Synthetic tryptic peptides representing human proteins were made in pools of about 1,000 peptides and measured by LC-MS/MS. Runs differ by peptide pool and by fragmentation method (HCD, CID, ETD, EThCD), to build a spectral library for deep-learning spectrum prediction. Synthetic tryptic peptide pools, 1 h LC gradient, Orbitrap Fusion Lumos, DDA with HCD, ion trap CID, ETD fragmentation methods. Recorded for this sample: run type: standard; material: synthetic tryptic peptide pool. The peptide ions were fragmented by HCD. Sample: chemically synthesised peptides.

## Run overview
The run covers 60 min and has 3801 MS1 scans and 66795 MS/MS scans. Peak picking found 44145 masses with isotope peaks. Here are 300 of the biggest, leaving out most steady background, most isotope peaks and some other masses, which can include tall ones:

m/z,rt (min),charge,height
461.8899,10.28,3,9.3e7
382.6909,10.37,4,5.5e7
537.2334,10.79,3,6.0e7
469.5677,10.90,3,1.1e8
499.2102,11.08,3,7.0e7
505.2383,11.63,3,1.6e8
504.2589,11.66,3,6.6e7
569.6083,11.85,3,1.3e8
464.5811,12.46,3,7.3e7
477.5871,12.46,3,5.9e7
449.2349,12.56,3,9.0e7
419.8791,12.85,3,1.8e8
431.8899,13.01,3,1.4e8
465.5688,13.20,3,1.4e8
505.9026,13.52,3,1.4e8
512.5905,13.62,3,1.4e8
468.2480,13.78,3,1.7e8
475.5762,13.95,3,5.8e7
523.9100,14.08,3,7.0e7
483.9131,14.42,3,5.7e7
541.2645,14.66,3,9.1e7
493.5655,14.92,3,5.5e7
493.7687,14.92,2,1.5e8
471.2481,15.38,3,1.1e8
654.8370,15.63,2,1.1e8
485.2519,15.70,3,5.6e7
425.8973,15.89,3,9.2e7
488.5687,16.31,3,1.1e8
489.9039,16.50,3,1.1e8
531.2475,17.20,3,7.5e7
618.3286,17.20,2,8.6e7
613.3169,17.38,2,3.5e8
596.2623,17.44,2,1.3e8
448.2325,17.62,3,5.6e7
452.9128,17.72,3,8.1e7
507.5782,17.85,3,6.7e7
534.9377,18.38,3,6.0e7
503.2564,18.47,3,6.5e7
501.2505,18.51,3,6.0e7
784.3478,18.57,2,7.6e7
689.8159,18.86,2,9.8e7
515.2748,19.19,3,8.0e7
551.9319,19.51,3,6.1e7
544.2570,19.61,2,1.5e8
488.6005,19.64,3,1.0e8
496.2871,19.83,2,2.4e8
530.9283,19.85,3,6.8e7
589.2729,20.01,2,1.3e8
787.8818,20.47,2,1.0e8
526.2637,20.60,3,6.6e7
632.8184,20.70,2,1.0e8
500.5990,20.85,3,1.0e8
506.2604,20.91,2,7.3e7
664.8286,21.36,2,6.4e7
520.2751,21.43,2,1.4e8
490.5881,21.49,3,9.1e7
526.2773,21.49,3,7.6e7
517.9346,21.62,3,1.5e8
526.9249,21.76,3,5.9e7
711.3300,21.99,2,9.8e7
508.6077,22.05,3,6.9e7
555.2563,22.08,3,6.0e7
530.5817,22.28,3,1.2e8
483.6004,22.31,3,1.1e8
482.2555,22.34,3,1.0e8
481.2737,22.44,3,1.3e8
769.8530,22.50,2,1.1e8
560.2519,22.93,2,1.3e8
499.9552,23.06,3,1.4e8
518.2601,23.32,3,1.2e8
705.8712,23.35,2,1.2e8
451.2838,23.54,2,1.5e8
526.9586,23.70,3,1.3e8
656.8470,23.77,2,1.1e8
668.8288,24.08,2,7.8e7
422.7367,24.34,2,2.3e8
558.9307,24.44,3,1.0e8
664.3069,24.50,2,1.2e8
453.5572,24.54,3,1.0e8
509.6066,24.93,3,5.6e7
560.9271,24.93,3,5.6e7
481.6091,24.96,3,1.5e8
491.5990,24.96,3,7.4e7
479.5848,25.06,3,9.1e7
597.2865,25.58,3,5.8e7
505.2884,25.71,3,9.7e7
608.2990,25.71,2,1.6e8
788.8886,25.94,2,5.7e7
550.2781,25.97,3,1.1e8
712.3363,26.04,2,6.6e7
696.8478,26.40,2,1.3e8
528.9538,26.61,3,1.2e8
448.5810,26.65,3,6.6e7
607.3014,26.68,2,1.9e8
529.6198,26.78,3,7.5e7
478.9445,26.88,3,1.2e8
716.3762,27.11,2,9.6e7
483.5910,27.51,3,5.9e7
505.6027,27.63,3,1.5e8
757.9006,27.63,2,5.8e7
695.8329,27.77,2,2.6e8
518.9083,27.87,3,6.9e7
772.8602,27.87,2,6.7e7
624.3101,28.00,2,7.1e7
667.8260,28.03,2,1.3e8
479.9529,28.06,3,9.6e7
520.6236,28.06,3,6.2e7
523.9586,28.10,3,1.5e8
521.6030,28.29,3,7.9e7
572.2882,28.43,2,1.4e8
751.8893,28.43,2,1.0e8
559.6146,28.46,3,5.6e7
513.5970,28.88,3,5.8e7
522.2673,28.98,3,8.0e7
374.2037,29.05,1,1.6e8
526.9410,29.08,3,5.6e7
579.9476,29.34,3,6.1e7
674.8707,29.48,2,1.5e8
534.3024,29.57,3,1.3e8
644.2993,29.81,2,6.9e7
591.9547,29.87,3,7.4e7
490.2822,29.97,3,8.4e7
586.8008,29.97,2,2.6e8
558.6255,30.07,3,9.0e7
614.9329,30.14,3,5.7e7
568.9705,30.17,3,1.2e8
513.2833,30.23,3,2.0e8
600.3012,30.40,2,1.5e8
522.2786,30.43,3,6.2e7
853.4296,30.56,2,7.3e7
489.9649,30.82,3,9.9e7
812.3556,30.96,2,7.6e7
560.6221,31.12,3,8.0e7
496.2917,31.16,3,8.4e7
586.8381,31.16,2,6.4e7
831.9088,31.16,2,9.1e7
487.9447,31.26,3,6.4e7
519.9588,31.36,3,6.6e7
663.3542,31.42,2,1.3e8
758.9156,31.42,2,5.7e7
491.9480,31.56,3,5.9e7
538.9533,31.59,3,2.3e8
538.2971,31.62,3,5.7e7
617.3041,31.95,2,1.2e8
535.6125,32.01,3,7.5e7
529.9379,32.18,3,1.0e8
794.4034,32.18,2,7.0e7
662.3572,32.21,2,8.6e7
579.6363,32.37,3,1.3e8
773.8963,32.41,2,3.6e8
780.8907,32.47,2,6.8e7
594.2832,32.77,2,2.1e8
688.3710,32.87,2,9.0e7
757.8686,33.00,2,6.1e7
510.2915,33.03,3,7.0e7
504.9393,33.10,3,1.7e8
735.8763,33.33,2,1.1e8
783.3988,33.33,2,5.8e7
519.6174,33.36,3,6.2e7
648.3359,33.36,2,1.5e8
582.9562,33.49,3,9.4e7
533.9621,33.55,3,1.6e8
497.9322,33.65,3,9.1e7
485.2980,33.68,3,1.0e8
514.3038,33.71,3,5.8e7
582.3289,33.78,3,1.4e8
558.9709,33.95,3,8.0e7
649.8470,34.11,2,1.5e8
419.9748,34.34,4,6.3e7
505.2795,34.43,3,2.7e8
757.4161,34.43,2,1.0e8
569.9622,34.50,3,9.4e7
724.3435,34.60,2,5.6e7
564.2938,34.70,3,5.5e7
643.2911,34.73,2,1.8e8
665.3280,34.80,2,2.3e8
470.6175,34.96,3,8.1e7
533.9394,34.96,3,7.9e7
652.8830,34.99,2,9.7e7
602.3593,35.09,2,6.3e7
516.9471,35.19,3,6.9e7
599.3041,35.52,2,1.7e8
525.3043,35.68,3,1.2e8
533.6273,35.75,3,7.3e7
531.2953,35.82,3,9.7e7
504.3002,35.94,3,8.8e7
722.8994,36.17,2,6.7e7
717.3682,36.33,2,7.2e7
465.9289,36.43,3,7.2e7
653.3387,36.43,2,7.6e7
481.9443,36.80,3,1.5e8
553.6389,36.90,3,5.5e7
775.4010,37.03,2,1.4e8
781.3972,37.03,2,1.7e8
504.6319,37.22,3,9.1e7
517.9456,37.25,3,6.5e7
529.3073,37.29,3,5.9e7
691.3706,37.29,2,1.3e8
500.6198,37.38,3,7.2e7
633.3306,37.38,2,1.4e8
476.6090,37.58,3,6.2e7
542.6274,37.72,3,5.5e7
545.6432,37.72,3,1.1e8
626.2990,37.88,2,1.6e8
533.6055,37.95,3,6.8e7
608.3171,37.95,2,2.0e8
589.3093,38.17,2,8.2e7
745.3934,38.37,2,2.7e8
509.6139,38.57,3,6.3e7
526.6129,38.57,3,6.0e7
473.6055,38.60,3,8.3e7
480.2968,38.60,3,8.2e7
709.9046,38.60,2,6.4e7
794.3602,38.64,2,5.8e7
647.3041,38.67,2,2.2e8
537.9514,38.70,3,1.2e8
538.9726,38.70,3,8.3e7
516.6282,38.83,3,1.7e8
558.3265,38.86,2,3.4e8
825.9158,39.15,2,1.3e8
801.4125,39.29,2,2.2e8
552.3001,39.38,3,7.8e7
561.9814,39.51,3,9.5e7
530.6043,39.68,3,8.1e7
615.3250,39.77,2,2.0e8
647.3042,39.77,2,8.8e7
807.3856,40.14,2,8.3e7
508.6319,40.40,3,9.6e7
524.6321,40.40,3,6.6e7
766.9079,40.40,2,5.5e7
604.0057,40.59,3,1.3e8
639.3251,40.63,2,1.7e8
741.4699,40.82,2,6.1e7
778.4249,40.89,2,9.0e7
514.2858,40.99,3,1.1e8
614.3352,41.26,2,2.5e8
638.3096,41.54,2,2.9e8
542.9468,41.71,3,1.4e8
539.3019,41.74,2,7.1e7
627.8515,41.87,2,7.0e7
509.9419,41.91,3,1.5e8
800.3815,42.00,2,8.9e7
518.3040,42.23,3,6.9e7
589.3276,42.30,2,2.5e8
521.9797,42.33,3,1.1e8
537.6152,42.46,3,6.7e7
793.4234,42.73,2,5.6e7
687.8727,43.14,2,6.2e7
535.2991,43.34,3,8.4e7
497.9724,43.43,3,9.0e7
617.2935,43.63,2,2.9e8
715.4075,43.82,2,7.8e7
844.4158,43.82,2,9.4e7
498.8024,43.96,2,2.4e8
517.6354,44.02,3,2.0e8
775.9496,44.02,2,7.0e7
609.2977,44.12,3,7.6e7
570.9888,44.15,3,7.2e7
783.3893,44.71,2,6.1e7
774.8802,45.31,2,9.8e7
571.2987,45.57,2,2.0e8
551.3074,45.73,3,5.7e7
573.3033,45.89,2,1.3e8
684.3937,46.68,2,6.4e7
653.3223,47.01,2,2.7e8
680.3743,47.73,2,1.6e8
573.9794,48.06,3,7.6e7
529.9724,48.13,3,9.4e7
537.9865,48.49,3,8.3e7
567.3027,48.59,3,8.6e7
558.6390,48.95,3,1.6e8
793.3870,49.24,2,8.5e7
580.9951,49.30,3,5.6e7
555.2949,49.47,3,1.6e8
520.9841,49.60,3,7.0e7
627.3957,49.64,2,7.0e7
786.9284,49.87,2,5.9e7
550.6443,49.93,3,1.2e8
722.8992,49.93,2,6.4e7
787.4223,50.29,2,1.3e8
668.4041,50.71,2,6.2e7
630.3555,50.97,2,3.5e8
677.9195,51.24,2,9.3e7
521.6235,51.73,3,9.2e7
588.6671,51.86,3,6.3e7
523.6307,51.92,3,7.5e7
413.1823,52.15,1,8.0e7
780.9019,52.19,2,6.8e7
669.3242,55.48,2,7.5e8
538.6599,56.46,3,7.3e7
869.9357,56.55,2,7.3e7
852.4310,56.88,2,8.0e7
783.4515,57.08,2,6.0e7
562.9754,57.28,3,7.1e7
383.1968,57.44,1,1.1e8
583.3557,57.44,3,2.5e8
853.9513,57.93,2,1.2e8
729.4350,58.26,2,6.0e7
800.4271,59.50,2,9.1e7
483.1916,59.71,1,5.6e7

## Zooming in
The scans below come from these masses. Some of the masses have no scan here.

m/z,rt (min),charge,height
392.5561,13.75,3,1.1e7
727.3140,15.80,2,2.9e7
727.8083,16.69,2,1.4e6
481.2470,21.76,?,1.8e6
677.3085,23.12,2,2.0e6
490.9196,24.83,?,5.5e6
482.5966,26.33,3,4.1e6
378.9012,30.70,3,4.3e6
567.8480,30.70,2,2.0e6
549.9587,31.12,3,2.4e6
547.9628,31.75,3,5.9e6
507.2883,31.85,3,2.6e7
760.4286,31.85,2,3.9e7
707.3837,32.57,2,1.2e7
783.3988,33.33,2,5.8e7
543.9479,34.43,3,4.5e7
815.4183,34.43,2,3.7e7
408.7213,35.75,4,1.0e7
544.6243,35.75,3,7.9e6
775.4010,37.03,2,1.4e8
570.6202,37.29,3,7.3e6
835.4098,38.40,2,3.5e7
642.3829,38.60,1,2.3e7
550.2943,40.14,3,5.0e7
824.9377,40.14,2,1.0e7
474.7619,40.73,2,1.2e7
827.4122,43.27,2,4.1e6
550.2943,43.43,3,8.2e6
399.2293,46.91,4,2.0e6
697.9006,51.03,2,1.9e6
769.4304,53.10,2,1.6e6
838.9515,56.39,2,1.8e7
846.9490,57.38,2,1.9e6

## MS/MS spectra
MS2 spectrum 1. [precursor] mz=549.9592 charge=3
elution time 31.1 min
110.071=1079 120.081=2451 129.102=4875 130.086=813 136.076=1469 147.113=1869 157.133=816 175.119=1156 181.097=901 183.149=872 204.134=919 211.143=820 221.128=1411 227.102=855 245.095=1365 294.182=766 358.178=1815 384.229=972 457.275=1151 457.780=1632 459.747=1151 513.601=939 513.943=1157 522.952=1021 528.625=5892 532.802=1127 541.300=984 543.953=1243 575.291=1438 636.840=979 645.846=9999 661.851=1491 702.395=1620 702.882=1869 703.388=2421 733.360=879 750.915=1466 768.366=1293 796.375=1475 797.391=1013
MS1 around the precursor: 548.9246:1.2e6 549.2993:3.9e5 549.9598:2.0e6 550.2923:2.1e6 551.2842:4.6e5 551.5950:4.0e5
Best candidate: M[Oxidation]PLPEFTIKHYAGK
Confidence: confident
Fragment annotation:
y1 147.113
y2 204.134
y5 575.291
y6 703.388
y9^2 532.802
y11^2 645.846
y12^2 702.395
y13^2 750.915
b2 245.095
b3 358.178
y1-18 129.102
y1-17 130.086
y11-18^2 636.840
b2-64 181.097
b3-64 294.182
parent-64^3 528.625
parent-18^3 543.953
int PL-28 183.149
int PL 211.143
int PE 227.102
imm H 110.071
imm F 120.081
imm Y 136.076

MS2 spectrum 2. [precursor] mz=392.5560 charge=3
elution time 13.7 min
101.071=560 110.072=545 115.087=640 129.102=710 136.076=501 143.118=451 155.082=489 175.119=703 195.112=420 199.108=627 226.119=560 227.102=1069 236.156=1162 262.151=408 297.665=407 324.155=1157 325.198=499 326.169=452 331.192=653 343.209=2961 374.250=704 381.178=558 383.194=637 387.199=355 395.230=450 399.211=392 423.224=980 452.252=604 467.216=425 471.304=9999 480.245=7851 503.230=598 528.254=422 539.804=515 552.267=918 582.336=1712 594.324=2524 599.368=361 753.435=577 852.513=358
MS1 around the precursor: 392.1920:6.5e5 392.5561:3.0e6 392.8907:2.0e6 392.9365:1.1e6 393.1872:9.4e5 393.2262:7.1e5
Best candidate: PPEVGPQPARK
Confidence: confident
Fragment annotation:
y3 374.250
y4 471.304
y4^2 236.156
y5 599.368
y7 753.435
y8 852.513
y10^2 539.804
b2 195.112
b3 324.155
b4 423.224
b5 480.245
y1-18 129.102
y5-17 582.336
a4 395.230
a5 452.252
int GP 155.082
int PE-28 199.108
int PQ 226.119
int PE 227.102
int PAR 325.198
int PEV 326.169
int PEVG 383.194
imm Q 101.071

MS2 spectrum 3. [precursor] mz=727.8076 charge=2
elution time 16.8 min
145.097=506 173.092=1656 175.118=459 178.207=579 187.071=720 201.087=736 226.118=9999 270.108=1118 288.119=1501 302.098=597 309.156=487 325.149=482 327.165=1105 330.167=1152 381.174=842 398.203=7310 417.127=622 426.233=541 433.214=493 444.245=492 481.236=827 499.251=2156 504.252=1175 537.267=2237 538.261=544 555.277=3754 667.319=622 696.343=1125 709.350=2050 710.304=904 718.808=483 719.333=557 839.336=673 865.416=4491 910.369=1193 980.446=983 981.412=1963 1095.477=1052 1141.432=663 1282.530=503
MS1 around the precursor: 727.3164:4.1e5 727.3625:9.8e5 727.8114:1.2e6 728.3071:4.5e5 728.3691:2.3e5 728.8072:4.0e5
Best candidate: unidentified

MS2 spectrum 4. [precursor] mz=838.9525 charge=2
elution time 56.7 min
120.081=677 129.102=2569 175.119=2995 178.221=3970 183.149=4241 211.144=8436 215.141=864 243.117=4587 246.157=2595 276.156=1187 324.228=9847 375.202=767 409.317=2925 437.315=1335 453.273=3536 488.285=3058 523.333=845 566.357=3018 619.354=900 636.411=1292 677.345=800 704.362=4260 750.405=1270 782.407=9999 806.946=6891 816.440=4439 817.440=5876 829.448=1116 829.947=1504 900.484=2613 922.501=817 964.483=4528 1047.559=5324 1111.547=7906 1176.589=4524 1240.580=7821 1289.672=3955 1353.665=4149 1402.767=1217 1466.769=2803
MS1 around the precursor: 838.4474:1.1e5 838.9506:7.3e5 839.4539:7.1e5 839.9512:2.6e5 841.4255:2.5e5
Best candidate: LPLLEFM[Oxidation]ITDLEAR
Confidence: confident
Fragment annotation:
y1 175.119
y2 246.157
y3 375.202
y4 488.285
y6 704.362
y7 817.440
y8 964.483
y9 1111.547
y10 1240.580
y11 1353.665
y11^2 677.345
y12 1466.769
y13^2 782.407
b2 211.144
b3 324.228
b4 437.315
b5 566.357
y8-64 900.484
y9-64 1047.559
y10-64 1176.589
y11-64 1289.672
y12-64 1402.767
y13-64^2 750.405
a2 183.149
a4 409.317
parent-64^2 806.946
parent-18^2 829.947
int IT 215.141
int PLLE 453.273
imm F 120.081

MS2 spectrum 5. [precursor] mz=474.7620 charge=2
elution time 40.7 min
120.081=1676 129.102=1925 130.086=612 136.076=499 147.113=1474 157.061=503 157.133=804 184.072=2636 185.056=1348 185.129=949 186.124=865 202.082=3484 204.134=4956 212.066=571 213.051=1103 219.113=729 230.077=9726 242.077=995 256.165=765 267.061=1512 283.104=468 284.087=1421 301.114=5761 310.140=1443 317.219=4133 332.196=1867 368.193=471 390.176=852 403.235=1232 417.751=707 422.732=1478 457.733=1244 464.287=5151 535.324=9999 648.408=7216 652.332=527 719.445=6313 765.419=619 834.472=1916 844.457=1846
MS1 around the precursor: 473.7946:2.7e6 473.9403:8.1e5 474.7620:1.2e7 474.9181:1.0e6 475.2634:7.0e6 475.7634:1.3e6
Best candidate: NDALAFLGK
Confidence: confident
Fragment annotation:
y1 147.113
y2 204.134
y3 317.219
y4 464.287
y5 535.324
y6 648.408
y7 719.445
y8 834.472
b2 230.077
b3 301.114
y1-18 129.102
y1-17 130.086
y2-18 186.124
b2-18 212.066
b2-17 213.051
b3-18 283.104
b3-17 284.087
a2 202.082
int AL-28 157.133
int AL 185.129
int AF 219.113
int ALA 256.165
int LAF 332.196
int ALAF 403.235
imm F 120.081

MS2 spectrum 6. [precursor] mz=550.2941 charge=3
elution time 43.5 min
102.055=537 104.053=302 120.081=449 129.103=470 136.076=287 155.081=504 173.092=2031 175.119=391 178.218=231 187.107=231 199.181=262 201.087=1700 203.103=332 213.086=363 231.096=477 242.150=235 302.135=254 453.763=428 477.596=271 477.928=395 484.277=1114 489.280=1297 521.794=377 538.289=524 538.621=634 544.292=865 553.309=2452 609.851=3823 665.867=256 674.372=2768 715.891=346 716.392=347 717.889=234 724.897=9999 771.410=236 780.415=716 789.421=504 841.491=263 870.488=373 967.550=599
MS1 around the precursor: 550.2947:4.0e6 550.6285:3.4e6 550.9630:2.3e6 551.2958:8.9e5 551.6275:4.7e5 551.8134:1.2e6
Best candidate: AETELQASFREVLR
Confidence: confident
Fragment annotation:
y1 175.119
y7^2 453.763
y8^2 489.280
y9^2 553.309
y10^2 609.851
y11^2 674.372
y12^2 724.897
y13^2 789.421
b2 201.087
b3 302.135
y12-18^2 715.891
y13-18^2 780.415
a2 173.092
parent-18^3 544.292
int ET-28 203.103
int ET-18 213.086
int ET 231.096
int LQ 242.150
imm E 102.055
imm F 120.081
y12-18^2 isotope 716.392

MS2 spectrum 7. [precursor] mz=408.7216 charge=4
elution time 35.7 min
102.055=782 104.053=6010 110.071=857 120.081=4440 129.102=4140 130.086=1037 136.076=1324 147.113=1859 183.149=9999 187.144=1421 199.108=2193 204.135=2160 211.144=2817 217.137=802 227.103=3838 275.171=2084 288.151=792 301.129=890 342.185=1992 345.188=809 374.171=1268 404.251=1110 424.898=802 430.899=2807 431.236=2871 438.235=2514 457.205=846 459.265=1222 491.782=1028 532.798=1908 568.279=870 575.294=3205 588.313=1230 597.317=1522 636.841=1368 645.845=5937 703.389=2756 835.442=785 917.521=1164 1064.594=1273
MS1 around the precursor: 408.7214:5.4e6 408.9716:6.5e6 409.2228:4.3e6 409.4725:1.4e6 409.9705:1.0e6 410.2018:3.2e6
Compared with scan 1, this peptide measures about 16.00 Da lighter. The peaks in common include scan 1's y1, y2, y5, y6, y9^2 and y11^2. Shifted by that mass: scan 1's b3 to 342.185.
Best candidate: MPLPEFTIKHYAGK
Confidence: confident
Fragment annotation:
y1 147.113
y2 204.135
y3 275.171
y4 438.235
y5 575.294
y5^2 288.151
y6 703.389
y8 917.521
y8^2 459.265
y9 1064.594
y9^2 532.798
y10^2 597.317
y11^2 645.845
y11^3 430.899
b3 342.185
b5 568.279
y1-18 129.102
y1-17 130.086
y10-18^2 588.313
y11-18^2 636.841
int PL-28 183.149
int PE-28 199.108
int PL 211.144
int PE 227.103
int HY 301.129
int PEF 374.171
imm E 102.055
imm M 104.053
imm H 110.071
imm F 120.081
imm Y 136.076
y11^3 isotope 431.236

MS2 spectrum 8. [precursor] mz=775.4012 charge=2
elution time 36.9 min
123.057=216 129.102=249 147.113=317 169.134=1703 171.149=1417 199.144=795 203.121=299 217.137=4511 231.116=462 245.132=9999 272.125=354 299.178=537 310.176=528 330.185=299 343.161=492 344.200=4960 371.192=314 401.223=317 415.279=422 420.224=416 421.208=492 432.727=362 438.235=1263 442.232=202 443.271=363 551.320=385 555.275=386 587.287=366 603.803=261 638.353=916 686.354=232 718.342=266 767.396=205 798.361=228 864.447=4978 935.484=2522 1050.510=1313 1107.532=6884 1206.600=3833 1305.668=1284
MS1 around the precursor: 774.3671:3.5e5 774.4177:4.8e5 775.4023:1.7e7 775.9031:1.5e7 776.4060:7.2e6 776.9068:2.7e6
Best candidate: LMVVGDAPESIQYK
Confidence: confident
Fragment annotation:
y1 147.113
y2 310.176
y3 438.235
y4 551.320
y5 638.353
y6 767.396
y7 864.447
y7^2 432.727
y8 935.484
y9 1050.510
y10 1107.532
y11 1206.600
y11^2 603.803
y12 1305.668
b2 245.132
b3 344.200
b4 443.271
b7 686.354
y1-18 129.102
y3-18 420.224
y3-17 421.208
a2 217.137
a4 415.279
int VV-28 171.149
int VV 199.144
int MV-28 203.121
int MV 231.116
int VGD 272.125
int MVV 330.185
int VGDA 343.161
int VVGD 371.192
int PESIQ 555.275
int PESIQY 718.342

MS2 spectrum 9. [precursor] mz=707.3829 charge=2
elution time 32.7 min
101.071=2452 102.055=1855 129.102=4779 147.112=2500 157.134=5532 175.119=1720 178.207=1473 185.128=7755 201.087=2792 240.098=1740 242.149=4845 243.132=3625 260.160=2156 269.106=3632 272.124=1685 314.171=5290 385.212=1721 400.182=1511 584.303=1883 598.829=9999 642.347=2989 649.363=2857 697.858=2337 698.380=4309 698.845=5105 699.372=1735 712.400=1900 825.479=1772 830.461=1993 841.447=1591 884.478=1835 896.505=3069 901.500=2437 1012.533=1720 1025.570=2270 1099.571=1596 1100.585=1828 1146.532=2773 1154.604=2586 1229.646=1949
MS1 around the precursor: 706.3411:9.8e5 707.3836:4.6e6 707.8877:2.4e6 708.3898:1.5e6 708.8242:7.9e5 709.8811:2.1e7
Best candidate: IAEAQAKLAEEQL
Confidence: confident
Fragment annotation:
y2 260.160
y7 830.461
y8 901.500
y10 1100.585
y11 1229.646
b2 185.128
b3 314.171
b4 385.212
b6 584.303
b7 712.400
b8 825.479
b9 896.505
b10 1025.570
b11 1154.604
y2-18 242.149
y2-17 243.132
y8-17 884.478
y9-17 1012.533
a2 157.134
parent-18^2 698.380
int AE 201.087
int AEA 272.124
int AEAQ 400.182
imm Q 101.071
imm E 102.055

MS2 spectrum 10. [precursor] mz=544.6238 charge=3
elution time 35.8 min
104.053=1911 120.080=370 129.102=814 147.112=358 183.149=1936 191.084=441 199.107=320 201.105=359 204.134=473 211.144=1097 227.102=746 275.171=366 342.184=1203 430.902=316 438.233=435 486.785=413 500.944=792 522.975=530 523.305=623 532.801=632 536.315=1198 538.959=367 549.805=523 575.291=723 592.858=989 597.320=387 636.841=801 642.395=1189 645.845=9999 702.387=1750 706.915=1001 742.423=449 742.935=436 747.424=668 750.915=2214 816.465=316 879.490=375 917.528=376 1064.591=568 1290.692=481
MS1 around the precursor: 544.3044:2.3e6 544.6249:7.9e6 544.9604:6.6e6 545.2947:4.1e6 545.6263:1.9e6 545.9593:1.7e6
The same neutral mass as scan 7, at another charge and at about the same time. Shared peaks include scan 7's y4, y5, y8, y9, y9^2, y10^2, y11^2 and y11^3.
Best candidate: MPLPEFTIKHYAGK
Confidence: confident
Fragment annotation:
y1 147.112
y2 204.134
y3 275.171
y4 438.233
y5 575.291
y7 816.465
y8 917.528
y9 1064.591
y9^2 532.801
y10^2 597.320
y11 1290.692
y11^2 645.845
y11^3 430.902
y12^2 702.387
y13^2 750.915
y13^3 500.944
b3 342.184
y1-18 129.102
y11-18^2 636.841
a2 201.105
int PL-28 183.149
int PE-28 199.107
int PL 211.144
int PE 227.102
imm M 104.053
imm F 120.080

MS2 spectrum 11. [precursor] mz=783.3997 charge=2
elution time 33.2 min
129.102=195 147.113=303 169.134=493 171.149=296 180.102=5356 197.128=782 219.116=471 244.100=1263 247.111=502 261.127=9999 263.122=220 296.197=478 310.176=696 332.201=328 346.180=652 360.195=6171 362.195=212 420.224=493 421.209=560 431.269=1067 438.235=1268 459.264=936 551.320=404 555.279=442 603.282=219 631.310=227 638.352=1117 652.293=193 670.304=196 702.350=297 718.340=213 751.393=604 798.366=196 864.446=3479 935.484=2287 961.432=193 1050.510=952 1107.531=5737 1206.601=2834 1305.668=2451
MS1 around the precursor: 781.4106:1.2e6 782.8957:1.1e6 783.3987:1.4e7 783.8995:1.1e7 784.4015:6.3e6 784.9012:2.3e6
Against scan 8, the neutral mass is about 16.00 Da heavier. Recurring here: scan 8's y4, y5, y7, y8, y9, y10, y11 and y12. Moved by the same mass: that scan's b2 to 261.127, b3 to 360.195, b4 to 459.264, b7 to 702.350.
Best candidate: LM[Oxidation]VVGDAPESIQYK
Confidence: confident
Fragment annotation:
y1 147.113
y2 310.176
y3 438.235
y4 551.320
y5 638.352
y7 864.446
y8 935.484
y9 1050.510
y10 1107.531
y11 1206.601
y12 1305.668
b2 261.127
b3 360.195
b4 459.264
b6 631.310
b7 702.350
y1-18 129.102
y3-18 420.224
y3-17 421.209
y13-17^2 718.340
b2-64 197.128
b3-64 296.197
a3 332.201
a4 431.269
parent-64^2 751.393
int M[Oxidation]V-28 219.116
int M[Oxidation]V 247.111
int M[Oxidation]VV 346.180
int PESIQ 555.279

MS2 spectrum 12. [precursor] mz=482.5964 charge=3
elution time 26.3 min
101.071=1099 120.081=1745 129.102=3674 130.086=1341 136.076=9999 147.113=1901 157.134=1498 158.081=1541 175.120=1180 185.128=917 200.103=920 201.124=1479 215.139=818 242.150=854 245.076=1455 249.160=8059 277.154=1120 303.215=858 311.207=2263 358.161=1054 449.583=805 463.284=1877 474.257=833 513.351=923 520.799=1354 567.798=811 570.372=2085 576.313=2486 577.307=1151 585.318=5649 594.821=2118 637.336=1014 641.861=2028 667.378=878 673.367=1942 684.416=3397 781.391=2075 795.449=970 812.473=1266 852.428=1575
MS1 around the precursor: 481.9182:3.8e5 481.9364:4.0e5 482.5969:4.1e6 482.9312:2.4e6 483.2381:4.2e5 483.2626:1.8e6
Best candidate: YIEDLQNGPIRK
Confidence: confident
Fragment annotation:
y1 147.113
y2 303.215
y4 513.351
y5 570.372
y6 684.416
y7 812.473
y8^2 463.284
y9^2 520.799
y10^2 585.318
y11^2 641.861
b2 277.154
y1-18 129.102
y1-17 130.086
y7-17 795.449
y10-18^2 576.313
a2 249.160
int LQ 242.150
int ED 245.076
int IED 358.161
imm Q 101.071
imm Y 136.076

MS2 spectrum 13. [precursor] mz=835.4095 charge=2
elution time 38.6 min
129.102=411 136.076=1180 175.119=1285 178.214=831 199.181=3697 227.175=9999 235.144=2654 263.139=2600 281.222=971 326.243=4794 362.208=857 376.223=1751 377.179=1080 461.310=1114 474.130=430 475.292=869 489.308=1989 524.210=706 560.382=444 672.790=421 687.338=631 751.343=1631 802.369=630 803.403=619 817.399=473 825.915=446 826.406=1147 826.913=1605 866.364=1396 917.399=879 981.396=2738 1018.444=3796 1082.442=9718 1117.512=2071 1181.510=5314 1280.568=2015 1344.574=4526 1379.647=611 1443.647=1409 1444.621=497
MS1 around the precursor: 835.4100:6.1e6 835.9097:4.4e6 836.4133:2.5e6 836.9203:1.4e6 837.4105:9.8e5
Best candidate: LLVYVTDDNLM[Oxidation]SDR
Confidence: confident
Fragment annotation:
y1 175.119
y3 377.179
y4 524.210
y6 751.343
y7 866.364
y8 981.396
y9 1082.442
y10 1181.510
y11 1344.574
y11^2 672.790
y12 1443.647
b2 227.175
b3 326.243
b4 489.308
y6-64 687.338
y7-64 802.369
y8-64 917.399
y9-64 1018.444
y10-64 1117.512
y11-64 1280.568
y12-64 1379.647
a2 199.181
a4 461.310
parent-64^2 803.403
parent-18^2 826.406
int VY-28 235.144
int VY 263.139
int VYV 362.208
int LVY 376.223
int LVYV 475.292
imm Y 136.076
parent-18^2 isotope 826.913

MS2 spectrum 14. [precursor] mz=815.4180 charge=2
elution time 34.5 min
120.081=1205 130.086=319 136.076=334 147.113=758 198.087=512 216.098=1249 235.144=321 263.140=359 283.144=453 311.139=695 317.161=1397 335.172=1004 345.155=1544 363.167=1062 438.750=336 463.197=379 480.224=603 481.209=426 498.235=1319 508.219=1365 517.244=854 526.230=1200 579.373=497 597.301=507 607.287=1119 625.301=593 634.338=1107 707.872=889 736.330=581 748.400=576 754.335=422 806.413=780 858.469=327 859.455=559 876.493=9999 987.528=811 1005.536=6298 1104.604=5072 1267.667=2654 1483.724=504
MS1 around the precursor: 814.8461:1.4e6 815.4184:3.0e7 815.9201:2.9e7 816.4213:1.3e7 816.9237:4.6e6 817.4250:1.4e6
Best candidate: GGTFYVEPAERYIK
Confidence: confident
Fragment annotation:
y1 147.113
y7 876.493
y7^2 438.750
y8 1005.536
y9 1104.604
y10 1267.667
y10^2 634.338
y11^2 707.872
b3 216.098
b4 363.167
b5 526.230
b6 625.301
b7 754.335
b13 1483.724
y1-17 130.086
y8-18 987.528
b3-18 198.087
b4-18 345.155
b5-18 508.219
b6-18 607.287
b7-18 736.330
a4 335.172
a5 498.235
a6 597.301
parent-18^2 806.413
int YV-28 235.144
int YV 263.140
int FY-28 283.144
int FY 311.139
imm F 120.081
imm Y 136.076

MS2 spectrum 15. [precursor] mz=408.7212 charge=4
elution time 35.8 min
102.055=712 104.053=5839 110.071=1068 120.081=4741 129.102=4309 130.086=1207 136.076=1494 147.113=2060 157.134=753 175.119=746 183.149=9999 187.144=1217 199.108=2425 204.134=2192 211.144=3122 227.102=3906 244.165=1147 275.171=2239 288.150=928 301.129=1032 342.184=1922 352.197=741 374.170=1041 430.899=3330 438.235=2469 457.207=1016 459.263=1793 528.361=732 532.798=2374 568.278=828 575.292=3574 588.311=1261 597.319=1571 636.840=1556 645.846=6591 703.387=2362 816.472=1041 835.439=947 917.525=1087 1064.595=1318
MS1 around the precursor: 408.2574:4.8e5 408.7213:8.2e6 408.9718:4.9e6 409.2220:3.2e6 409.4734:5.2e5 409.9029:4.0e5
Same precursor as scan 7 and at about the same time. Shared peaks include scan 7's y6, y8, y8^2, y9, y9^2, y10^2, y11^2 and y11^3.
Best candidate: MPLPEFTIKHYAGK
Confidence: confident
Fragment annotation:
y1 147.113
y2 204.134
y3 275.171
y4 438.235
y5 575.292
y5^2 288.150
y6 703.387
y6^2 352.197
y7 816.472
y8 917.525
y8^2 459.263
y9 1064.595
y9^2 532.798
y10^2 597.319
y11^2 645.846
y11^3 430.899
b3 342.184
b5 568.278
y1-18 129.102
y1-17 130.086
y10-18^2 588.311
y11-18^2 636.840
int PL-28 183.149
int PE-28 199.108
int PL 211.144
int PE 227.102
int HY 301.129
int PEF 374.170
imm E 102.055
imm M 104.053
imm H 110.071
imm F 120.081
imm Y 136.076

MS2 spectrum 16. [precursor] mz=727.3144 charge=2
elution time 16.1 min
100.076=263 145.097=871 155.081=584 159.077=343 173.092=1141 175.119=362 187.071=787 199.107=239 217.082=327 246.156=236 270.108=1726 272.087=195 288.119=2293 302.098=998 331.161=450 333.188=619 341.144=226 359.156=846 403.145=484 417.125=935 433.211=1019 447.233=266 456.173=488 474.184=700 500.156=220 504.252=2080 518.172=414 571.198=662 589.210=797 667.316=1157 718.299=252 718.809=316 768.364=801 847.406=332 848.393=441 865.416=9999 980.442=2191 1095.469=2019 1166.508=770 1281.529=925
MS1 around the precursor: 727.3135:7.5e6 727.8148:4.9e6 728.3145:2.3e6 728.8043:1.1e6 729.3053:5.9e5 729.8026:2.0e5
Best candidate: ATDADDPTYGNSAR
Confidence: confident
Fragment annotation:
y1 175.119
y2 246.156
y3 333.188
y4 447.233
y5 504.252
y6 667.316
y7 768.364
y8 865.416
y8^2 433.211
y9 980.442
y10 1095.469
y11 1166.508
y12 1281.529
b2 173.092
b3 288.119
b4 359.156
b5 474.184
b6 589.210
y8-18 847.406
y8-17 848.393
b2-18 155.081
b3-18 270.108
b4-18 341.144
b5-18 456.173
b6-18 571.198
a2 145.097
a4 331.161
int SA 159.077
int DA 187.071
int PT 199.107
int TD 217.082
int DAD 302.098
int TDAD 403.145
int DADD 417.125

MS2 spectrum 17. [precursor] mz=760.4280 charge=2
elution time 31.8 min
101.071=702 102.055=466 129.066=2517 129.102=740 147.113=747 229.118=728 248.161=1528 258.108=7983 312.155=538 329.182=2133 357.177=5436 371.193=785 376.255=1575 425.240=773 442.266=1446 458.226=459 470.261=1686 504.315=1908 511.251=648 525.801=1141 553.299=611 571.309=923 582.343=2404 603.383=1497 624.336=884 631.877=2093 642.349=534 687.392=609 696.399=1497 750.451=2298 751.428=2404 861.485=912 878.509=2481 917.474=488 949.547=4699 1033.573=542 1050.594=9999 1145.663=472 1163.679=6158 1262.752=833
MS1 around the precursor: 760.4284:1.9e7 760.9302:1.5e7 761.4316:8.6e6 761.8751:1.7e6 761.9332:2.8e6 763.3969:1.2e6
Best candidate: GAEVLTAQFVQKTK
Confidence: confident
Fragment annotation:
y1 147.113
y2 248.161
y3 376.255
y4 504.315
y5 603.383
y6 750.451
y7 878.509
y8 949.547
y9 1050.594
y9^2 525.801
y10 1163.679
y10^2 582.343
y11 1262.752
y11^2 631.877
y12^2 696.399
b2 129.066
b3 258.108
b4 357.177
b5 470.261
b6 571.309
b7 642.349
b9 917.474
y1-18 129.102
y7-17 861.485
y9-17 1033.573
y10-18 1145.663
b6-18 553.299
b7-18 624.336
a2 101.071
a4 329.182
a5 442.266
parent-18^2 751.428
int EV 229.118
imm E 102.055

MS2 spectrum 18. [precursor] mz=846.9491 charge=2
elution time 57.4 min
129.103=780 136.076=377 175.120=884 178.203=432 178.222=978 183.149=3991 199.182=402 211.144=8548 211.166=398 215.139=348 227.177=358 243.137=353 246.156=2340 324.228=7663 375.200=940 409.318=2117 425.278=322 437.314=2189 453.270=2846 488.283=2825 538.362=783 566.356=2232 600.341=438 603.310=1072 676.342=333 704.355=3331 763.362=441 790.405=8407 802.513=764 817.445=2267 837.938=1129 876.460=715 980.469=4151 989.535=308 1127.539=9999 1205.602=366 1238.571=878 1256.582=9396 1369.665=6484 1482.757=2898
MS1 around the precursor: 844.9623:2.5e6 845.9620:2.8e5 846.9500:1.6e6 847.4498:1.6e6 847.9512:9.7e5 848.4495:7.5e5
Against scan 4, this peptide measures about 15.99 Da heavier. Recurring here: scan 4's b4, b5, y1, y2, y3, y4, y6 and y7. Moved by the same mass: that scan's y8 to 980.469, y9 to 1127.539, y10 to 1256.582, y11 to 1369.665, y12 to 1482.757.
Best candidate: LPLLEFM[Dioxidation]ITDLEAR
Confidence: probable
Fragment annotation:
y1 175.120
y2 246.156
y3 375.200
y4 488.283
y5 603.310
y6 704.355
y7 817.445
y8 980.469
y9 1127.539
y10 1256.582
y11 1369.665
y12 1482.757
y13^2 790.405
b2 211.144
b3 324.228
b4 437.314
b5 566.356
b7 876.460
b8 989.535
b10 1205.602
y10-18 1238.571
y11-18^2 676.342
a2 183.149
a4 409.318
a5 538.362
parent-18^2 837.938
int LL-28 199.182
int IT 215.139
int LL 227.177
int LE 243.137
int PLLE 453.270
int PLLEF 600.341
int PLLEFM[Dioxidation] 763.362

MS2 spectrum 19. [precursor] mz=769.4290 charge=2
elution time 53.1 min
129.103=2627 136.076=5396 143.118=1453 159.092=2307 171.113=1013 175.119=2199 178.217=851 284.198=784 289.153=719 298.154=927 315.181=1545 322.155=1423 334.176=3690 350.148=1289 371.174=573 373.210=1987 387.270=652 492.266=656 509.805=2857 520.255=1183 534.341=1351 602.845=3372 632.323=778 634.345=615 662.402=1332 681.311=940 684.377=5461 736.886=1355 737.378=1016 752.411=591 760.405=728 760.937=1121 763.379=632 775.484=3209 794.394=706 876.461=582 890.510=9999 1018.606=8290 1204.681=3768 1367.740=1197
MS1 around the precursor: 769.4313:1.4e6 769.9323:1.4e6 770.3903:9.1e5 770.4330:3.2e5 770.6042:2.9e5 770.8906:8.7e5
Best candidate: GIYWKDLQFLVR
Confidence: confident
Fragment annotation:
y1 175.119
y3 387.270
y4 534.341
y5 662.402
y6 775.484
y7 890.510
y8 1018.606
y8^2 509.805
y9 1204.681
y9^2 602.845
y10 1367.740
y10^2 684.377
b2 171.113
b3 334.176
b4 520.255
b6 763.379
b7 876.461
a2 143.118
a4 492.266
int WK 315.181
int YW-28 322.155
int YW 350.148
imm Y 136.076
imm W 159.092

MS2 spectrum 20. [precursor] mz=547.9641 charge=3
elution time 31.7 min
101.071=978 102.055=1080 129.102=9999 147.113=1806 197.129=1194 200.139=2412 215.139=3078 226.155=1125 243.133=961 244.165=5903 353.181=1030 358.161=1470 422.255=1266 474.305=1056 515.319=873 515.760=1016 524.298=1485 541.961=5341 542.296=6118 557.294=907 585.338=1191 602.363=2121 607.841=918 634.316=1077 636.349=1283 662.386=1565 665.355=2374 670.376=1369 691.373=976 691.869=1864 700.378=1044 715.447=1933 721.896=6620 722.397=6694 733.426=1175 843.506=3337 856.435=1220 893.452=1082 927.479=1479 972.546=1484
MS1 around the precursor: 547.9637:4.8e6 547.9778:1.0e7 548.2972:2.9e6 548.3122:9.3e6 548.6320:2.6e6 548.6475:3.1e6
Best candidate: ELQKLHC[Carbamidomethyl]AFASLPK
Confidence: confident
Fragment annotation:
y1 147.113
y2 244.165
y5 515.319
y6 662.386
y7 733.426
y8 893.452
y9^2 515.760
y11^2 636.349
y12^2 700.378
b2 243.133
y1-18 129.102
y2-18 226.155
y12-17^2 691.869
b3-18 353.181
b11-18^2 634.316
a1 102.055
a2 215.139
parent-18^3 541.961
imm Q 101.071
parent-18^3 isotope 542.296

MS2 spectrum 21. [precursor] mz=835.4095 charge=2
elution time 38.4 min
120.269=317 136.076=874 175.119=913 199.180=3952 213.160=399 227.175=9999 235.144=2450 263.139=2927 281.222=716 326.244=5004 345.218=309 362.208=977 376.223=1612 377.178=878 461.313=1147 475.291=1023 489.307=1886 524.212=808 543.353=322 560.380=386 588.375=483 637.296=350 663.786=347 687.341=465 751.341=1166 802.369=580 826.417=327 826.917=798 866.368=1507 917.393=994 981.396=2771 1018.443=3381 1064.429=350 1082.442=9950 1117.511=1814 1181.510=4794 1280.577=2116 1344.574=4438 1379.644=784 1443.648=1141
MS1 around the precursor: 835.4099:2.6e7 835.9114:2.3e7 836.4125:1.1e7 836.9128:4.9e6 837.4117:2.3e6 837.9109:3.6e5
Same precursor as scan 13 and at about the same time. Shared peaks include that scan's y4, y6, y7, y8, y9, y10, y11 and y12.
Best candidate: LLVYVTDDNLM[Oxidation]SDR
Confidence: confident
Fragment annotation:
y1 175.119
y3 377.178
y4 524.212
y5 637.296
y6 751.341
y7 866.368
y8 981.396
y9 1082.442
y10 1181.510
y11 1344.574
y12 1443.648
b2 227.175
b3 326.244
b4 489.307
b5 588.375
y6-64 687.341
y7-64 802.369
y8-64 917.393
y9-64 1018.443
y9-18 1064.429
y10-64 1117.511
y11-64 1280.577
y11-18^2 663.786
y12-64 1379.644
a2 199.180
a4 461.313
a5 560.380
int LV 213.160
int VY-28 235.144
int VY 263.139
int VYV 362.208
int LVY 376.223
int LVYV 475.291
imm Y 136.076

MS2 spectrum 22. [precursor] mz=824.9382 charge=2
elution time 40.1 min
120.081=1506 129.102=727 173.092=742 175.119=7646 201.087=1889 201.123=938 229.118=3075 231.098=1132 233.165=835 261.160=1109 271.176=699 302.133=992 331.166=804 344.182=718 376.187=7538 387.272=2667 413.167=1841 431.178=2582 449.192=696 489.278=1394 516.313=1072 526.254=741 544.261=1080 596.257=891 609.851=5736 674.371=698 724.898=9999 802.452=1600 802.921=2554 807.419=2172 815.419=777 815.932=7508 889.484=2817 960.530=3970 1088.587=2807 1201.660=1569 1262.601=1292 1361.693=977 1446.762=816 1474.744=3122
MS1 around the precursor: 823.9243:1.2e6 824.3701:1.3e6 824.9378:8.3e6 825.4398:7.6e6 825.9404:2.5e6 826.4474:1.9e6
Same neutral mass as scan 6, in a different charge state, but 3 min earlier. Shared peaks include scan 6's b2, b3, y1, y8^2, y10^2, y11^2 and y12^2.
Best candidate: AETELQASFREVLR
Confidence: confident
Fragment annotation:
y1 175.119
y3 387.272
y4 516.313
y8^2 489.278
y10^2 609.851
y11^2 674.371
y12^2 724.898
b2 201.087
b3 302.133
b4 431.178
b5 544.261
b11 1262.601
b13 1474.744
y2-17 271.176
y6-17 802.452
y7-17 889.484
y8-17 960.530
y9-17 1088.587
y10-17 1201.660
b4-18 413.167
b5-18 526.254
a2 173.092
a13 1446.762
parent-18^2 815.932
int EV-28 201.123
int EV 229.118
int ET 231.098
int TEL 344.182
imm F 120.081

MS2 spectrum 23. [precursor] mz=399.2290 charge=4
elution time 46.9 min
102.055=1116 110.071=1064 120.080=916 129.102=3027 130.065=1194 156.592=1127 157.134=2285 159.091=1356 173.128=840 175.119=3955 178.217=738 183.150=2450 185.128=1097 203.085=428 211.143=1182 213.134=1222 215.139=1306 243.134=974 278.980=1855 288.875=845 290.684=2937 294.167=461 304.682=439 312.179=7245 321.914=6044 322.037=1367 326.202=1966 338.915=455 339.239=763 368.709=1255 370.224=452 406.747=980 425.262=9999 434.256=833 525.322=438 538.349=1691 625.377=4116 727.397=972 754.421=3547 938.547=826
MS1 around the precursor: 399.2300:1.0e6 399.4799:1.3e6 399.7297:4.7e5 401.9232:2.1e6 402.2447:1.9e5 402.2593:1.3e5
Best candidate: PIKWMALESILHR
Confidence: confident
Fragment annotation:
y1 175.119
y2 312.179
y2^2 156.592
y3 425.262
y3^2 213.134
y4 538.349
y5 625.377
y6 754.421
y7^2 434.256
y8 938.547
b2 211.143
b3 339.239
b4 525.322
b6 727.397
y2-18 294.167
y5-17^2 304.682
y6-18^2 368.709
a2 183.150
int AL-28 157.134
int AL 185.128
int MA 203.085
int LE-28 215.139
int LE 243.134
imm E 102.055
imm H 110.071
imm W 159.091

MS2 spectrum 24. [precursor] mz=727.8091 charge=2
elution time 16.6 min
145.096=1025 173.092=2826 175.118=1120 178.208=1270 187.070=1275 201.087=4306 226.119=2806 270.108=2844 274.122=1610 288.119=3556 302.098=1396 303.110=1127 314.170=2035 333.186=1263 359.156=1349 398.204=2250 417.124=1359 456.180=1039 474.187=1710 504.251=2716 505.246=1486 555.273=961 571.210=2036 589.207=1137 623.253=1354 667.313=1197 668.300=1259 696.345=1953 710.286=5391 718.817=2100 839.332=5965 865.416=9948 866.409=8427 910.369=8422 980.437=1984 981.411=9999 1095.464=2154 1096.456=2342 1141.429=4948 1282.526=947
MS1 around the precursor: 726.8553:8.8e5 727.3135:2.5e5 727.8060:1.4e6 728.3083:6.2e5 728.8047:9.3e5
Relative to scan 16, the neutral mass is about 0.99 Da heavier. Recurring here: scan 16's b2, b3, b4, b5, b6, y1 and y3. Shifted by that mass: that scan's y5 to 505.246, y6 to 668.300, y8 to 866.409, y9 to 981.411, y10 to 1096.456.
Best candidate: ATDADDPTYGN[Deamidated]SAR
Confidence: probable
Fragment annotation:
y1 175.118
y3 333.186
y5 505.246
y6 668.300
y8 866.409
y9 981.411
y10 1096.456
y12 1282.526
b2 173.092
b3 288.119
b4 359.156
b5 474.187
b6 589.207
b3-18 270.108
b5-18 456.180
b6-18 571.210
a2 145.096
parent-18^2 718.817
int DA 187.070
int DAD 302.098
int DADD 417.124

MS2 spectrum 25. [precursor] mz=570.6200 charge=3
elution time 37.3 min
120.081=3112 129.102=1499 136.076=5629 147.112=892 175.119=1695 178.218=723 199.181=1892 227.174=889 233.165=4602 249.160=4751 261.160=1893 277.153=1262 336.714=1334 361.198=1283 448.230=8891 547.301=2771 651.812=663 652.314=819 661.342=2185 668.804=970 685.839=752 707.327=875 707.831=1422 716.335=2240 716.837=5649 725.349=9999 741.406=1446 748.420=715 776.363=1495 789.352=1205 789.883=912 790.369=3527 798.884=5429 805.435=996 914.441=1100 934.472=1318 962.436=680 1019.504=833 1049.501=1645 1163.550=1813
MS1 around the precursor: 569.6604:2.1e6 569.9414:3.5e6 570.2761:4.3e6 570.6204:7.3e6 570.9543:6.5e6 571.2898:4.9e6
Best candidate: LFIRSMGEDNVSWR
Confidence: confident
Fragment annotation:
y1 175.119
y2 361.198
y3 448.230
y4 547.301
y5 661.342
y6 776.363
y8 962.436
y11^2 668.804
y12^2 725.349
y13^2 798.884
b2 261.160
b6 748.420
b7 805.435
b8 934.472
b9 1049.501
b10 1163.550
y12-18^2 716.335
y12-17^2 716.837
y13-18^2 789.883
y13-17^2 790.369
a2 233.165
imm F 120.081

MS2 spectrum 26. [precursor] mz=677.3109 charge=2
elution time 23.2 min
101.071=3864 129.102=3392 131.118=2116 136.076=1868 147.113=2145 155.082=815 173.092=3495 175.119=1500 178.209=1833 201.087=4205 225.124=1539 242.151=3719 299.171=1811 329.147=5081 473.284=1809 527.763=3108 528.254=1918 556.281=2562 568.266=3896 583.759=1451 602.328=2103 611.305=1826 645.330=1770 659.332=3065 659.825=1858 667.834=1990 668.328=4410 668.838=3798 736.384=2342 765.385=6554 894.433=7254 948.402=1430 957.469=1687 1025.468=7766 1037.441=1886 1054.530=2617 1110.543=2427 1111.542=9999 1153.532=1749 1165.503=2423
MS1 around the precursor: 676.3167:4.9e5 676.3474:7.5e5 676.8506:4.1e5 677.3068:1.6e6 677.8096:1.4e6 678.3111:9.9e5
Best candidate: AEQMEYERQVA
Confidence: confident
Fragment annotation:
y4 473.284
y5 602.328
y6 765.385
y7 894.433
y8 1025.468
y9 1153.532
b2 201.087
b3 329.147
b8 1037.441
b9 1165.503
y3-18 299.171
y9-18^2 568.266
a2 173.092
imm Q 101.071
imm Y 136.076

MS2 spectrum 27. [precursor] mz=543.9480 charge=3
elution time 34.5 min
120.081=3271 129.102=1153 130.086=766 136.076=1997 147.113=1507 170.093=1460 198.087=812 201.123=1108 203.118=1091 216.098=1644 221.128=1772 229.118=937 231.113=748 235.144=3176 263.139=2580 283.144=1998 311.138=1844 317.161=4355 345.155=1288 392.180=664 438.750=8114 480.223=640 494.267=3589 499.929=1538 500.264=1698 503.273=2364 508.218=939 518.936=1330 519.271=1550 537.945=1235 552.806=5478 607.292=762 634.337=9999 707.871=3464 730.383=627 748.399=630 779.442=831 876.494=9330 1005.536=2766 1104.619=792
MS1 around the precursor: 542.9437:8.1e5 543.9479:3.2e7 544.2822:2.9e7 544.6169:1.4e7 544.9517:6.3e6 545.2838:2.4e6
Same neutral mass as scan 14, at another charge and at about the same time. Recurring here: scan 14's b3, y1, y7, y7^2, y8, y10^2 and y11^2.
Best candidate: GGTFYVEPAERYIK
Confidence: confident
Fragment annotation:
y1 147.113
y6 779.442
y7 876.494
y7^2 438.750
y8 1005.536
y8^2 503.273
y9^2 552.806
y10^2 634.337
y11^2 707.871
b3 216.098
y1-18 129.102
y1-17 130.086
y8-18^2 494.267
b3-18 198.087
b4-18 345.155
b5-18 508.218
b6-18 607.292
parent-18^3 537.945
int VE-28 201.123
int VE 229.118
int YV-28 235.144
int YV 263.139
int FY-28 283.144
int FY 311.138
int YVE 392.180
int PAERYI 730.383
imm F 120.081
imm Y 136.076

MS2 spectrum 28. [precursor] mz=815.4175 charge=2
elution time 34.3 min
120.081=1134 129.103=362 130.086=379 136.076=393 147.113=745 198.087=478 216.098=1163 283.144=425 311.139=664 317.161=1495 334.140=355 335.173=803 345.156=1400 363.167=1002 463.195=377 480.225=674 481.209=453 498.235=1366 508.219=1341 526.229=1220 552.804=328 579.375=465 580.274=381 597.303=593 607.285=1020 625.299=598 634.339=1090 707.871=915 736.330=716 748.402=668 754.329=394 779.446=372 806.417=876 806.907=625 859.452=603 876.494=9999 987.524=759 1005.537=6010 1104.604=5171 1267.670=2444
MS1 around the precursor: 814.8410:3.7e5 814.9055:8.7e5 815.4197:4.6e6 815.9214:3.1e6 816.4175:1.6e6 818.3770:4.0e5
The same precursor as scan 14 and at about the same time. The peaks in common include that scan's b6, y1, y7, y8, y9, y10, y10^2 and y11^2.
Best candidate: GGTFYVEPAERYIK
Confidence: confident
Fragment annotation:
y1 147.113
y6 779.446
y7 876.494
y8 1005.537
y9 1104.604
y9^2 552.804
y10 1267.670
y10^2 634.339
y11^2 707.871
b3 216.098
b4 363.167
b5 526.229
b6 625.299
y1-18 129.103
y1-17 130.086
y8-18 987.524
b3-18 198.087
b4-18 345.156
b5-18 508.219
b6-18 607.285
b7-18 736.330
a4 335.173
a5 498.235
a6 597.303
parent-18^2 806.417
parent-17^2 806.907
int FY-28 283.144
int FY 311.139
imm F 120.081
imm Y 136.076

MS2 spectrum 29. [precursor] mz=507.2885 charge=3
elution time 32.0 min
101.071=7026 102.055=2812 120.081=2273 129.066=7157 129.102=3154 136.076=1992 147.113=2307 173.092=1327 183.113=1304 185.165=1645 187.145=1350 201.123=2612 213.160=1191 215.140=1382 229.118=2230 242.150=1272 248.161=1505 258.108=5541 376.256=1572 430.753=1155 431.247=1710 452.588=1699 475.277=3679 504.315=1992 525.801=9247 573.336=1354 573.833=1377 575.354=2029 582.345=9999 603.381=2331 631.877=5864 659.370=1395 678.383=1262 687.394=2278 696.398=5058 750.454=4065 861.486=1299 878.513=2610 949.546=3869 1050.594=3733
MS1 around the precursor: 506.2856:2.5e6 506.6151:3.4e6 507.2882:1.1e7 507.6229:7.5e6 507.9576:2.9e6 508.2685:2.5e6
The same neutral mass as scan 17, in a different charge state and at about the same time. The peaks in common include that scan's y6, y7, y8, y9, y9^2, y10^2, y11^2 and y12^2.
Best candidate: GAEVLTAQFVQKTK
Confidence: confident
Fragment annotation:
y1 147.113
y2 248.161
y3 376.256
y4 504.315
y5 603.381
y6 750.454
y7 878.513
y8 949.546
y8^2 475.277
y9 1050.594
y9^2 525.801
y10^2 582.345
y11^2 631.877
y12^2 696.398
b2 129.066
b3 258.108
y1-18 129.102
y7-17 861.486
y7-18^2 430.753
y7-17^2 431.247
y10-18^2 573.336
y10-17^2 573.833
a2 101.071
int TA 173.092
int VL-28 185.165
int LT-28 187.145
int EV-28 201.123
int VL 213.160
int LT 215.140
int EV 229.118
imm E 102.055
imm F 120.081

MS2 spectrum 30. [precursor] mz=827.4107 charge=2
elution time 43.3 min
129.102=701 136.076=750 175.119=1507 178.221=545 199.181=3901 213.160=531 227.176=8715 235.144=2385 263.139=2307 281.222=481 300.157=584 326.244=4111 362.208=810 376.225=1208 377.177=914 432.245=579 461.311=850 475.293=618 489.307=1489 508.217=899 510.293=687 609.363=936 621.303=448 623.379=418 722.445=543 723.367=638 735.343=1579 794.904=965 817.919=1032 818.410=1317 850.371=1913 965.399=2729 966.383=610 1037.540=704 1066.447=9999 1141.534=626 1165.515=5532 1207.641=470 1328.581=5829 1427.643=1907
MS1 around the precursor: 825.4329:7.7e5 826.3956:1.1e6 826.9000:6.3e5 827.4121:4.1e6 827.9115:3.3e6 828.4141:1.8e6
Compared with scan 13, the neutral mass is about 16.00 Da lighter. Recurring here: scan 13's b2, b3, b4, y1 and y3. Moved by the same mass: that scan's y4 to 508.217, y6 to 735.343, y7 to 850.371, y8 to 965.399, y9 to 1066.447.
Best candidate: LLVYVTDDNLMSDR
Confidence: confident
Fragment annotation:
y1 175.119
y3 377.177
y4 508.217
y5 621.303
y6 735.343
y7 850.371
y8 965.399
y9 1066.447
y10 1165.515
y11 1328.581
y12 1427.643
b2 227.176
b3 326.244
b4 489.307
a2 199.181
a4 461.311
parent-18^2 818.410
int LV 213.160
int VY-28 235.144
int VY 263.139
int VYV 362.208
int LVY 376.225
int LVYV 475.293
imm Y 136.076

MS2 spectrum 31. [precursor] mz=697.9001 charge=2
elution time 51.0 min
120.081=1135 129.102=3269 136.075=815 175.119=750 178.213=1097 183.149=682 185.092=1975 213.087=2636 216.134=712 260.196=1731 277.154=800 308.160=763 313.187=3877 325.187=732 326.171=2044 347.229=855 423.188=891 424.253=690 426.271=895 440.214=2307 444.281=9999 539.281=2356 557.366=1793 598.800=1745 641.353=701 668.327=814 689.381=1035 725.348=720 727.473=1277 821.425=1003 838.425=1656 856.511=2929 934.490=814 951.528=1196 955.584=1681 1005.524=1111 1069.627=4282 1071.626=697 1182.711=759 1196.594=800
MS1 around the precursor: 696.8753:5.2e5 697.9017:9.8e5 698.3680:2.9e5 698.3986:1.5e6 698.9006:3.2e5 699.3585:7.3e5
Best candidate: DPINVEGLLPSKI
Confidence: confident
Fragment annotation:
y2 260.196
y3 347.229
y4 444.281
y5 557.366
y7 727.473
y8 856.511
y9 955.584
y10 1069.627
y11 1182.711
b2 213.087
b3 326.171
b4 440.214
b5 539.281
b6 668.327
b7 725.348
b8 838.425
y4-18 426.271
b3-18 308.160
b4-17 423.188
b9-17 934.490
a2 185.092
parent-17^2 689.381
int SK 216.134
int PSK 313.187
int PIN 325.187
int PINV 424.253

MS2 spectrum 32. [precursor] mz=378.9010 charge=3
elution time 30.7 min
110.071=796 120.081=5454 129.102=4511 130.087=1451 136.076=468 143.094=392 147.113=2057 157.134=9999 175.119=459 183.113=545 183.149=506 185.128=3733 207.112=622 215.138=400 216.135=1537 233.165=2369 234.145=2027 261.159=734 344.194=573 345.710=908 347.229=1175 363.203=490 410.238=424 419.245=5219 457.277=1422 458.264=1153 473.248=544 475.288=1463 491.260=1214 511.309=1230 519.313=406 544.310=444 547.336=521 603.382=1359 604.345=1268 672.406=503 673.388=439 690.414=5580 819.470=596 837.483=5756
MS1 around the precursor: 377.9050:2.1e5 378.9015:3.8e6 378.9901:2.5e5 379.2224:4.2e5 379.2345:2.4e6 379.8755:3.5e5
Best candidate: LAIFSKQISK
Confidence: confident
Fragment annotation:
y1 147.113
y2 234.145
y3 347.229
y4 475.288
y5 603.382
y6 690.414
y6^2 345.710
y7 837.483
y7^2 419.245
y9^2 511.309
b2 185.128
y1-18 129.102
y1-17 130.087
y2-18 216.135
y4-18 457.277
y4-17 458.264
y6-18 672.406
y6-17 673.388
y7-18 819.470
y7-18^2 410.238
a2 157.134
int IF-28 233.165
int IF 261.159
int SKQ 344.194
int FSK 363.203
int FSKQ 491.260
imm F 120.081

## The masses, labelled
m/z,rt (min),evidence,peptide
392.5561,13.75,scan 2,PPEVGPQPARK
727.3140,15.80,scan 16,ATDADDPTYGNSAR
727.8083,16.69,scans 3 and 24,ATDADDPTYGN[Deamidated]SAR
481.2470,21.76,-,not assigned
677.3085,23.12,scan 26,AEQMEYERQVA
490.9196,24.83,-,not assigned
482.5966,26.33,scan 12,YIEDLQNGPIRK
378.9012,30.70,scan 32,LAIFSKQISK
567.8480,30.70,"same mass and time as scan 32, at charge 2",LAIFSKQISK
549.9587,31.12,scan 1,M[Oxidation]PLPEFTIKHYAGK
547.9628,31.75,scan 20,ELQKLHC[Carbamidomethyl]AFASLPK
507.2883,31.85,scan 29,GAEVLTAQFVQKTK
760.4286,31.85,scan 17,GAEVLTAQFVQKTK
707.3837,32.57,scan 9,IAEAQAKLAEEQL
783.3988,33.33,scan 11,LM[Oxidation]VVGDAPESIQYK
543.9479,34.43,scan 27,GGTFYVEPAERYIK
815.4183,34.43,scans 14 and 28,GGTFYVEPAERYIK
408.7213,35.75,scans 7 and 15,MPLPEFTIKHYAGK
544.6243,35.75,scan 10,MPLPEFTIKHYAGK
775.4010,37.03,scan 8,LMVVGDAPESIQYK
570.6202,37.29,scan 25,LFIRSMGEDNVSWR
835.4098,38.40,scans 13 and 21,LLVYVTDDNLM[Oxidation]SDR
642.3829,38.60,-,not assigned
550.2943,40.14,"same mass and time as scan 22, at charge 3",AETELQASFREVLR
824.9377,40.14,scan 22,AETELQASFREVLR
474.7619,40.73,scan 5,NDALAFLGK
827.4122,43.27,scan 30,LLVYVTDDNLMSDR
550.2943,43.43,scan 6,AETELQASFREVLR
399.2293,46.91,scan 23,PIKWMALESILHR
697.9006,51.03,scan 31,DPINVEGLLPSKI
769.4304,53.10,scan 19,GIYWKDLQFLVR
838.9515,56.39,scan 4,LPLLEFM[Oxidation]ITDLEAR
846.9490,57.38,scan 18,LPLLEFM[Dioxidation]ITDLEAR